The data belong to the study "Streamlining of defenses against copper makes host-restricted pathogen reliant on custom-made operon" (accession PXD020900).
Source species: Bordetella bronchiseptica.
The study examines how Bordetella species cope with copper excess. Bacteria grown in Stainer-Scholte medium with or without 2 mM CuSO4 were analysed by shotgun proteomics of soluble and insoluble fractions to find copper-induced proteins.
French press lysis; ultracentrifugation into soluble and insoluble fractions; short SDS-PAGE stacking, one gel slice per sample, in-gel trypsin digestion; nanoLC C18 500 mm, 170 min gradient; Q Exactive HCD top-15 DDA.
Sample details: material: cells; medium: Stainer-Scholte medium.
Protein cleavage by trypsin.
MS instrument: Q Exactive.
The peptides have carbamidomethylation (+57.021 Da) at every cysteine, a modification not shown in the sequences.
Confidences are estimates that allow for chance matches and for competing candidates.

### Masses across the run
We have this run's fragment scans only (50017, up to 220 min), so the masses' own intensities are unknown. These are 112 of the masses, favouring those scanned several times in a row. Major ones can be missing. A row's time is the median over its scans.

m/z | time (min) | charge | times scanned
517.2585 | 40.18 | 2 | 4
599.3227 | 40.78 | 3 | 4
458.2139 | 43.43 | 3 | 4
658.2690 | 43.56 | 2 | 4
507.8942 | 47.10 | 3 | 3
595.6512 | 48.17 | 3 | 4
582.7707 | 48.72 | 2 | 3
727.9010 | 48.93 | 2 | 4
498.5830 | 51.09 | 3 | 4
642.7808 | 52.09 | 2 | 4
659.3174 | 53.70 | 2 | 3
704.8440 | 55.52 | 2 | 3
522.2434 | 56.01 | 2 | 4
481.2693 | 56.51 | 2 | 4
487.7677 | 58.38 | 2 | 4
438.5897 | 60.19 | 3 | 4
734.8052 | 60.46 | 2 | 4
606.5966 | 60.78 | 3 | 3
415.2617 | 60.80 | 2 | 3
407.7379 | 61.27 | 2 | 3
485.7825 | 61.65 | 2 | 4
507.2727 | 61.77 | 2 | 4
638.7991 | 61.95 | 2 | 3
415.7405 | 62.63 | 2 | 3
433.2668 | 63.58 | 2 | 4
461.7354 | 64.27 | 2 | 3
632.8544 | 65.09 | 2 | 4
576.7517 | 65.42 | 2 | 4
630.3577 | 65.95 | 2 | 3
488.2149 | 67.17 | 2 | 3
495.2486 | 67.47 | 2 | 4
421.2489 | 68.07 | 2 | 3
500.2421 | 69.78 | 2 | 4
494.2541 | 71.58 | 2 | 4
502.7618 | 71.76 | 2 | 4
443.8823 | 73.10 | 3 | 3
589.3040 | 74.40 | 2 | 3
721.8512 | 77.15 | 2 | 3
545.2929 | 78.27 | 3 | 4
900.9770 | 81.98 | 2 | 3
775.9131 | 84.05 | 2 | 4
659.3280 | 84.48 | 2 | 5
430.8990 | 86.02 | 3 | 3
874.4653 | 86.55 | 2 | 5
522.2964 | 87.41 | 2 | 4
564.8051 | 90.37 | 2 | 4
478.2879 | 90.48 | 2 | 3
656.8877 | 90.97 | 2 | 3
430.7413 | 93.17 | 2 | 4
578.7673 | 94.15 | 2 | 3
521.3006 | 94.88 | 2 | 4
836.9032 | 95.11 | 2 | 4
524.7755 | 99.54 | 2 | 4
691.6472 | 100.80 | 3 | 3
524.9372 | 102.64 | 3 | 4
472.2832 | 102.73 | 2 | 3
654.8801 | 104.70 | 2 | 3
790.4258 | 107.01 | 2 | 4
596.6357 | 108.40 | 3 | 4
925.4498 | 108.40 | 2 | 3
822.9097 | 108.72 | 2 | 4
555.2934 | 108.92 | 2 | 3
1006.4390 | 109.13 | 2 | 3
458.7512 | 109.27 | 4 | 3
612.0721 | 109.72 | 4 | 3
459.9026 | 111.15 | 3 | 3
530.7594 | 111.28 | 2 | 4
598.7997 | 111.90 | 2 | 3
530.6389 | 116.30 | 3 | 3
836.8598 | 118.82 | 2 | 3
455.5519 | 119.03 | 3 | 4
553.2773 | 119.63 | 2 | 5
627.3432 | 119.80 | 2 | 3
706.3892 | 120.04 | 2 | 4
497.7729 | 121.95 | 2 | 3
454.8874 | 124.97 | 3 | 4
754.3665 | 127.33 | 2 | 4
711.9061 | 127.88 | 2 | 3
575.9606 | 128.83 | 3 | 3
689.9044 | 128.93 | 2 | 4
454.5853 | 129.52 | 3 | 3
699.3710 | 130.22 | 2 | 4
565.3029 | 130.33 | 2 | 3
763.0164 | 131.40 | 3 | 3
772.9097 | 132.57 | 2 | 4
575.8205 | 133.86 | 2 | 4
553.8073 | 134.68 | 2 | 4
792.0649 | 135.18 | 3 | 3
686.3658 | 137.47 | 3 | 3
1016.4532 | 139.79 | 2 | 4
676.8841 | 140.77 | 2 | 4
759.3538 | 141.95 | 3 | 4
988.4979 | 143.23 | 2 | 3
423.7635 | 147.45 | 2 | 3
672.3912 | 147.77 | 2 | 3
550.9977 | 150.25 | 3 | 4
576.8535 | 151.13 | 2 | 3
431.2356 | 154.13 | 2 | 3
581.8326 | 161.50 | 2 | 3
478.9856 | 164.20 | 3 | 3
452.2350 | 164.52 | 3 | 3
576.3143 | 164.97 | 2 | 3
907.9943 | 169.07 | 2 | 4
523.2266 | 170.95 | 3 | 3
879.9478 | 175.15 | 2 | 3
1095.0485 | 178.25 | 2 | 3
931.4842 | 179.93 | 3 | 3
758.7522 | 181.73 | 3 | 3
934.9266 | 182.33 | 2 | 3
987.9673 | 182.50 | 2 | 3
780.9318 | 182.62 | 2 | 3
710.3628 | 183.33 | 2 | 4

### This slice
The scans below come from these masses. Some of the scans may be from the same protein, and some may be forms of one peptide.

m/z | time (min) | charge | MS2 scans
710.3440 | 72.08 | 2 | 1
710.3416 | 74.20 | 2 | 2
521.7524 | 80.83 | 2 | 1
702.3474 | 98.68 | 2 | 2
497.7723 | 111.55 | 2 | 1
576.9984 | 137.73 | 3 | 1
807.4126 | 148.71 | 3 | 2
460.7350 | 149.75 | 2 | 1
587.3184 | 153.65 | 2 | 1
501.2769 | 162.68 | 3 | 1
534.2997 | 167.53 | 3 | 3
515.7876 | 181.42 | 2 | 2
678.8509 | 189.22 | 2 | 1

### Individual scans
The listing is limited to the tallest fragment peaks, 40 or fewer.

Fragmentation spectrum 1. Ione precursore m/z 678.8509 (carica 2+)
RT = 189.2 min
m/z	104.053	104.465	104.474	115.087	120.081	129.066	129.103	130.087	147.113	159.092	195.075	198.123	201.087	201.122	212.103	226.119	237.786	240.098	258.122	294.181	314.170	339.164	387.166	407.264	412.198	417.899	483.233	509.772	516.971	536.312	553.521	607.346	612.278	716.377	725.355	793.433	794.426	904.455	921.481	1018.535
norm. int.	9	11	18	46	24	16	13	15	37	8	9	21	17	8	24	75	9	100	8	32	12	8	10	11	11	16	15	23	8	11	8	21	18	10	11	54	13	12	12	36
Plausible peptides:
1. (pyro)-QQVPQWAELFK, 0.99
Protein: Tripartite tricarboxylate transporter family receptor (L490_3794, A0ABR4RB56)
Ions assigned: b2 = 240.098; internal-PQ = 226.119; y6 = 793.433; y1 = 147.113; y8 = 1018.535; y2 = 294.181; a2 = 212.103; immonium F = 120.081; y8^2 = 509.772; internal-PQ-28 = 198.123; y5 = 607.346; internal-PQWAE = 612.278; internal-AE = 201.087; y1-17 = 130.087; internal-PQWA = 483.233; y1-18 = 129.103; y7-17 = 904.455; y7 = 921.481; internal-AEL = 314.170; y3 = 407.264; internal-PQW = 412.198; y4 = 536.312; internal-WAE = 387.166; b3 = 339.164; immonium W = 159.092; internal-WA = 258.122

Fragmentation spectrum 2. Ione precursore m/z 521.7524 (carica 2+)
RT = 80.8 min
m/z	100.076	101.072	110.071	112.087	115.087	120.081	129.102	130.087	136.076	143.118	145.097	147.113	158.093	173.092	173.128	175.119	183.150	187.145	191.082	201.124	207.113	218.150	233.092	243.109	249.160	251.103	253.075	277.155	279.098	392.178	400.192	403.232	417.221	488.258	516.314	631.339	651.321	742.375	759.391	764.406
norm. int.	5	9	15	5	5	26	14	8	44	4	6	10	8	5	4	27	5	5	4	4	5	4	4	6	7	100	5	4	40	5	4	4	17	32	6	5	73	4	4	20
Plausible peptides:
1. DYIYAGNAR, 0.99
Protein: Cyclopropane-fatty-acyl-phospholipid synthase (BB3369, A0A0H3LQV9)
Ions assigned: a2 = 251.103; y6 = 651.321; immonium Y = 136.076; b2 = 279.098; y5 = 488.258; y1 = 175.119; y7 = 764.406; y4 = 417.221; y1-17 = 158.093; internal-YI-28 = 249.160; internal-AGN = 243.109; b3 = 392.178; immonium R-17 = 112.087; internal-YI = 277.155; y4-17 = 400.192

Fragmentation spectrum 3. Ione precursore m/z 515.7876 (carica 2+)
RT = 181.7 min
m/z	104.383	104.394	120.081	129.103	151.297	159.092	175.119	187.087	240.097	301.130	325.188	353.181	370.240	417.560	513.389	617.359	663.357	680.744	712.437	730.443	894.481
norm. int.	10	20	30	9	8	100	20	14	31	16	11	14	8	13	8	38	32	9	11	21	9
Plausible peptides:
1. GGWLTELVR, 0.90
Protein: Cyclopropane-fatty-acyl-phospholipid synthase (BB3369, A0A0H3LQV9)
Ions assigned: immonium W = 159.092; y5 = 617.359; y6 = 730.443; y1 = 175.119; b3 = 301.130; y6-18 = 712.437; y3-17 = 370.240

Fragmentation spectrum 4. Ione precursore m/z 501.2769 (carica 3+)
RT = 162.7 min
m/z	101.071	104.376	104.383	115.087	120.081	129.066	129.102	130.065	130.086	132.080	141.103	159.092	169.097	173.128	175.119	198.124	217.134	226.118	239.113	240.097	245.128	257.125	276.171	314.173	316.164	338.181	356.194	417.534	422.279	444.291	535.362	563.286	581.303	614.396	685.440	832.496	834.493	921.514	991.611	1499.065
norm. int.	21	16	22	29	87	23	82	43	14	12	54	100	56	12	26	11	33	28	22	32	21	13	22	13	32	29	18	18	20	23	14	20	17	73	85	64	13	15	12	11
Plausible peptides:
1. QQVPQWAELFKK, 0.90
Protein: Tripartite tricarboxylate transporter family receptor (L490_3794, A0ABR4RB56)
Ions assigned: immonium W = 159.092; immonium F = 120.081; y1-18 = 129.102; b2-17 = 240.097; b3-18 = 338.181; b2-18 = 239.113; a1 = 101.071; b5-18 = 563.286; y3 = 422.279; b3 = 356.194; b5 = 581.303; y7 = 921.514; y1-17 = 130.086; y4 = 535.362; internal-AEL = 314.173; b2 = 257.125

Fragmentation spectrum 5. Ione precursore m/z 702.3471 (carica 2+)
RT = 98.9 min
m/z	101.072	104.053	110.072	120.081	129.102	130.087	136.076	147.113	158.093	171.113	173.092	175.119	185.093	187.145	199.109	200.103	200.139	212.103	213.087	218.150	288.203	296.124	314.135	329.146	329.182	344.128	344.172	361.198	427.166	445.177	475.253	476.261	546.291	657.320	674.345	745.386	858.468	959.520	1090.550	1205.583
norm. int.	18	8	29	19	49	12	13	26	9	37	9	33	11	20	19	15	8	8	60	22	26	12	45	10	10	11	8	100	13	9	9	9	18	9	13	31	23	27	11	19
Plausible peptides:
1. TPDMTLAQAQEAK, 0.99
Protein: Cyclopropane-fatty-acyl-phospholipid synthase (BB3369, A0A0H3LQV9)
Ions assigned: internal-PD = 213.087; y1-18 = 129.102; b3 = 314.135; a2 = 171.113; y7 = 745.386; y9 = 959.520; y1 = 147.113; y8 = 858.468; y2 = 218.150; y11 = 1205.583; b2 = 199.109; immonium Q = 101.072; y5 = 546.291; internal-AQ = 200.103; y6 = 674.345; b4-18 = 427.166; b3-18 = 296.124; y1-17 = 130.087; internal-PD-28 = 185.093; internal-PDM = 344.128; y10 = 1090.550; internal-AQE = 329.146; y3-18 = 329.182; y6-17 = 657.320; y4 = 475.253; b4 = 445.177; immonium M = 104.053; y2-18 = 200.139

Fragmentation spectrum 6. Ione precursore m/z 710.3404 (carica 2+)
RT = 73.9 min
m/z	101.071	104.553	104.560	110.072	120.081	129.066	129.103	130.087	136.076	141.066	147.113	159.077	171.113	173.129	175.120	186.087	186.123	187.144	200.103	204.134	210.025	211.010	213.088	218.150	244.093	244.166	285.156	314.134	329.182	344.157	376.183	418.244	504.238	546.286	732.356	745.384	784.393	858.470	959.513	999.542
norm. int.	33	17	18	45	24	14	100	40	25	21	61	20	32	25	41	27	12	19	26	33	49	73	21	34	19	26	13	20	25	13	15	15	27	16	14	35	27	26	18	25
Relative to scan 5, the neutral mass is about 15.99 Da heavier. Recurring here: scan 5's b3, y1, y2, y5, y7, y8 and y9.
Plausible peptides:
1. TPDM(ox)TLAQAQEAK, 0.99
Protein: Cyclopropane-fatty-acyl-phospholipid synthase (BB3369, A0A0H3LQV9)
Ions assigned: y1-18 = 129.103; y1 = 147.113; y1-17 = 130.087; y7 = 745.384; y2 = 218.150; immonium Q = 101.071; a2 = 171.113; y8 = 858.470; y3-18 = 329.182; b3 = 314.134; y9 = 959.513; y5 = 546.286

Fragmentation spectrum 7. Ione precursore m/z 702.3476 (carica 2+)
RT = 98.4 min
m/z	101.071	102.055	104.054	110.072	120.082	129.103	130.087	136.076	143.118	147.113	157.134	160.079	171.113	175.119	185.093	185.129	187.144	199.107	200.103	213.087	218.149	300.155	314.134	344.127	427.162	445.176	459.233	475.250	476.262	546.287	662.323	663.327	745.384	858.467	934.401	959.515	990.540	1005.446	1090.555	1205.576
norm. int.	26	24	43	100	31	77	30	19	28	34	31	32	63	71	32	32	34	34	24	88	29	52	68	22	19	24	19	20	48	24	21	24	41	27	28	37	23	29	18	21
Same precursor as scan 5. Shared peaks include scan 5's y2, y4, y5, y7, y8, y9, y10 and y11.
Plausible peptides:
1. TPDMTLAQAQEAK, 0.99
Protein: Cyclopropane-fatty-acyl-phospholipid synthase (BB3369, A0A0H3LQV9)
Ions assigned: y1-18 = 129.103; b3 = 314.134; a2 = 171.113; immonium M = 104.054; y7 = 745.384; y9 = 959.515; y1 = 147.113; b2 = 199.107; y1-17 = 130.087; y2 = 218.149; y8 = 858.467; immonium Q = 101.071; immonium E = 102.055; y5 = 546.287; b4 = 445.176; internal-PDM = 344.127; y11 = 1205.576; y4 = 475.250; b4-18 = 427.162; y10 = 1090.555

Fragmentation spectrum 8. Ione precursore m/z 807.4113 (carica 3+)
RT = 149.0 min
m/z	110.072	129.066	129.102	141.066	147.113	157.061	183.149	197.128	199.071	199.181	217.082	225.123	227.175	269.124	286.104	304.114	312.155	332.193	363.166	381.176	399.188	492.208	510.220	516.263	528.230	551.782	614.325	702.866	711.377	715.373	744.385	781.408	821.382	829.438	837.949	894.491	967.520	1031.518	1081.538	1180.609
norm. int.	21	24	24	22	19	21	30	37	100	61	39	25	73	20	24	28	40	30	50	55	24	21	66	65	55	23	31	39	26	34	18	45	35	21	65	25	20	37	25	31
Plausible peptides:
1. KLDEGAPYDKIASVGMFEHVGR isolated at M+1, 0.45
Protein: Cyclopropane-fatty-acyl-phospholipid synthase (BB3369, A0A0H3LQV9), if the peptide is right
Ions assigned: y9^2 = 516.263; y9 = 1031.518; b6 = 614.325; b7 = 711.377; immonium H = 110.072; y6 = 744.385

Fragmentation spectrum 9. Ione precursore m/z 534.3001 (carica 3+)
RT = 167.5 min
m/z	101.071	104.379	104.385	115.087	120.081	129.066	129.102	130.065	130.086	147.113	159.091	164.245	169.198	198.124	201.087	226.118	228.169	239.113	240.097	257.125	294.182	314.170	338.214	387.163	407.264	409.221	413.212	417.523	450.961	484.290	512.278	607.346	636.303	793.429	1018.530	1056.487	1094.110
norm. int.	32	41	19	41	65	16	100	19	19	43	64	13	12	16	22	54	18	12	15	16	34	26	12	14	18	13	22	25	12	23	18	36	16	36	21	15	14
Relative to scan 1, the neutral mass is about 244.19 Da heavier. Recurring here: that scan's y1, y2, y3, y5, y6 and y8. Moved by the same mass: that scan's b2 to 484.290 (b4 here).
Plausible peptides:
1. VKQQVPQWAELFK, 0.99
Protein: Tripartite tricarboxylate transporter family receptor (L490_3794, A0ABR4RB56)
Ions assigned: y1-18 = 129.102; immonium F = 120.081; immonium W = 159.091; y1 = 147.113; y5 = 607.346; y6 = 793.429; y2 = 294.182; immonium Q = 101.071; internal-AEL = 314.170; b4 = 484.290; y8 = 1018.530; y1-17 = 130.086; y3 = 407.264; b2 = 228.169; internal-WAE = 387.163; b3-18 = 338.214

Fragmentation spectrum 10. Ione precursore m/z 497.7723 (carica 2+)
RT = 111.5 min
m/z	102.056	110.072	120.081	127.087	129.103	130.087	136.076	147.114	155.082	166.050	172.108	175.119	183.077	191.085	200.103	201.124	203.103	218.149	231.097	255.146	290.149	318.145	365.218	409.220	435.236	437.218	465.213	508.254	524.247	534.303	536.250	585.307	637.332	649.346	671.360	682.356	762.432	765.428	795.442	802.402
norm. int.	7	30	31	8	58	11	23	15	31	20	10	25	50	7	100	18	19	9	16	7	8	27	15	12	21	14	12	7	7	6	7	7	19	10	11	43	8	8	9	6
Plausible peptides:
1. AQLPGYFAK, 0.99
Protein: Cyclopropane-fatty-acyl-phospholipid synthase (BB3369, A0A0H3LQV9)
Ions assigned: b2 = 200.103; y1-18 = 129.103; b2-17 = 183.077; y6 = 682.356; immonium F = 120.081; internal-PG = 155.082; internal-PGY = 318.145; immonium Y = 136.076; y2-17 = 201.124; y3 = 365.218; y1 = 147.114; internal-PGYF = 465.213; y1-17 = 130.087; a2 = 172.108; y7 = 795.442; y2 = 218.149; internal-PG-28 = 127.087; y5 = 585.307; internal-PGYFA = 536.250
Likely also present: M(ox)ASGTDLMHVPYR (3+, m/z 498.57): y1 = 175.119; y3 = 435.236; y4 = 534.303; y5 = 671.360; y6 = 802.402

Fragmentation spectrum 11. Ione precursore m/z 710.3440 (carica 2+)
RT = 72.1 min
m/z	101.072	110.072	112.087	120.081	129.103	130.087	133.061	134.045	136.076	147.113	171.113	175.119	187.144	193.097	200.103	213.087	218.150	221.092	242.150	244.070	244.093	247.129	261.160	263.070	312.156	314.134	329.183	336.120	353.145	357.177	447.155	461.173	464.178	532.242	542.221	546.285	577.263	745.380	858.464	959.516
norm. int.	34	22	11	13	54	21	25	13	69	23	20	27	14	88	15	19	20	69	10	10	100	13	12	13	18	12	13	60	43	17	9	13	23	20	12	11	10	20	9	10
The same precursor as scan 6, but 2 min earlier. The peaks in common include scan 6's b3, y1, y2, y5, y7, y8 and y9.
Plausible peptides:
1. TPDM(ox)TLAQAQEAK, 0.99
Protein: Cyclopropane-fatty-acyl-phospholipid synthase (BB3369, A0A0H3LQV9)
Ions assigned: y1-18 = 129.103; immonium Q = 101.072; y1 = 147.113; y1-17 = 130.087; a2 = 171.113; y2 = 218.150; y7 = 745.380; y3-18 = 329.183; b4 = 461.173; b3 = 314.134; y5 = 546.285; y9 = 959.516; y8 = 858.464

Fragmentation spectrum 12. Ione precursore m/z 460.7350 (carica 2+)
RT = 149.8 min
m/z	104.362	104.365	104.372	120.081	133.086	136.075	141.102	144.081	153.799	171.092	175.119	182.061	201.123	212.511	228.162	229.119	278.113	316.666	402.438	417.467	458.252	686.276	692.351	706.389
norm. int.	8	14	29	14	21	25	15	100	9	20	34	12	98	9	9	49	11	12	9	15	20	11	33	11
Plausible peptides: unknown

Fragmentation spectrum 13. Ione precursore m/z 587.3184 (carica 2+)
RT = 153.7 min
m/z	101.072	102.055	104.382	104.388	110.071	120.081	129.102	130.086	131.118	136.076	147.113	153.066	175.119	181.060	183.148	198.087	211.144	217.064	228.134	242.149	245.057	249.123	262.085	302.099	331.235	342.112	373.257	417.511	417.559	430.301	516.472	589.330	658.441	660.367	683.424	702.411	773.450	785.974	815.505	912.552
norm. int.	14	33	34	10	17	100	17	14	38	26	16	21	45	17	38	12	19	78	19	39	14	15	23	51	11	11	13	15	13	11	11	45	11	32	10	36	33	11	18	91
Plausible peptides:
1. M(ox)NPLLSVVER, 0.99
Protein: Cyclopropane-fatty-acyl-phospholipid synthase (BB3369, A0A0H3LQV9)
Ions assigned: y8 = 912.552; y5 = 589.330; y1 = 175.119; y6 = 702.411; immonium E = 102.055; b2 = 262.085; y7 = 815.505; b2-17 = 245.057; b2-64 = 198.087; b3-17 = 342.112

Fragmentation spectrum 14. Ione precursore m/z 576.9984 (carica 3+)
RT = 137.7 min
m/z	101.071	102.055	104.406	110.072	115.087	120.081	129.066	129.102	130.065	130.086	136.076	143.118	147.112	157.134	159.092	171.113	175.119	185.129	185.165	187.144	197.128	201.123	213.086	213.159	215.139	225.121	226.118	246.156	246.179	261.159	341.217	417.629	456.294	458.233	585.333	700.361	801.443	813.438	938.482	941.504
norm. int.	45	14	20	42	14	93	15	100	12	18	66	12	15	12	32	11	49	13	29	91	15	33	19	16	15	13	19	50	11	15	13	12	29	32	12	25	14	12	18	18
Plausible peptides:
1. VKQQVPQWAELFKK, 0.60
Protein: Tripartite tricarboxylate transporter family receptor (L490_3794, A0ABR4RB56), if the peptide is right
Ions assigned: y1-18 = 129.102; immonium F = 120.081; immonium Q = 101.071; immonium W = 159.092; y1-17 = 130.086; y1 = 147.112; immonium E = 102.055
Likely also present: VIQIDEPAIR (2+, m/z 577.33): y1 = 175.119; b2 = 213.159; b3 = 341.217; y4 = 456.294; y5 = 585.333; y6 = 700.361; y8 = 941.504

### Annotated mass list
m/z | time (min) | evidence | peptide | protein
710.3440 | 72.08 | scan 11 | TPDM(ox)TLAQAQEAK | Cyclopropane-fatty-acyl-phospholipid synthase (A0A0H3LQV9)
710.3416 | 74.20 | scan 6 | TPDM(ox)TLAQAQEAK | Cyclopropane-fatty-acyl-phospholipid synthase (A0A0H3LQV9)
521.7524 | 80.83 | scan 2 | DYIYAGNAR | Cyclopropane-fatty-acyl-phospholipid synthase (A0A0H3LQV9)
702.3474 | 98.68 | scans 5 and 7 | TPDMTLAQAQEAK | Cyclopropane-fatty-acyl-phospholipid synthase (A0A0H3LQV9)
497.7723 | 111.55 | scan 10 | AQLPGYFAK | Cyclopropane-fatty-acyl-phospholipid synthase (A0A0H3LQV9)
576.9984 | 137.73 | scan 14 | VKQQVPQWAELFKK (uncertain) | Tripartite tricarboxylate transporter family receptor (A0ABR4RB56), if the peptide is right
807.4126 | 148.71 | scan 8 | KLDEGAPYDKIASVGMFEHVGR isolated at M+1 (only a guess) | Cyclopropane-fatty-acyl-phospholipid synthase (A0A0H3LQV9), if the peptide is right
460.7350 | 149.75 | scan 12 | no label | -
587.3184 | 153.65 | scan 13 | M(ox)NPLLSVVER | Cyclopropane-fatty-acyl-phospholipid synthase (A0A0H3LQV9)
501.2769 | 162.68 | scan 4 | QQVPQWAELFKK | Tripartite tricarboxylate transporter family receptor (A0ABR4RB56)
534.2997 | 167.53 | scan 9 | VKQQVPQWAELFK | Tripartite tricarboxylate transporter family receptor (A0ABR4RB56)
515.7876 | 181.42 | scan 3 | GGWLTELVR | Cyclopropane-fatty-acyl-phospholipid synthase (A0A0H3LQV9)
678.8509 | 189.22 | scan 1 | (pyro)-QQVPQWAELFK | Tripartite tricarboxylate transporter family receptor (A0ABR4RB56)

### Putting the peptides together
- Scans 1, 4 and 9: 3 peptides of Tripartite tricarboxylate transporter family receptor (L490_3794, A0ABR4RB56). These scans cover residues 306-319 of its 325 residues. Scan 14 may belong here too.
- Scans 2, 3, 5, 6, 7, 10, 11 and 13: 5 peptides of Cyclopropane-fatty-acyl-phospholipid synthase (BB3369, A0A0H3LQV9). These scans cover residues 1-10, 93-101, 146-158, 253-261 and 413-421 of its 421 residues. Scan 8 may belong here too.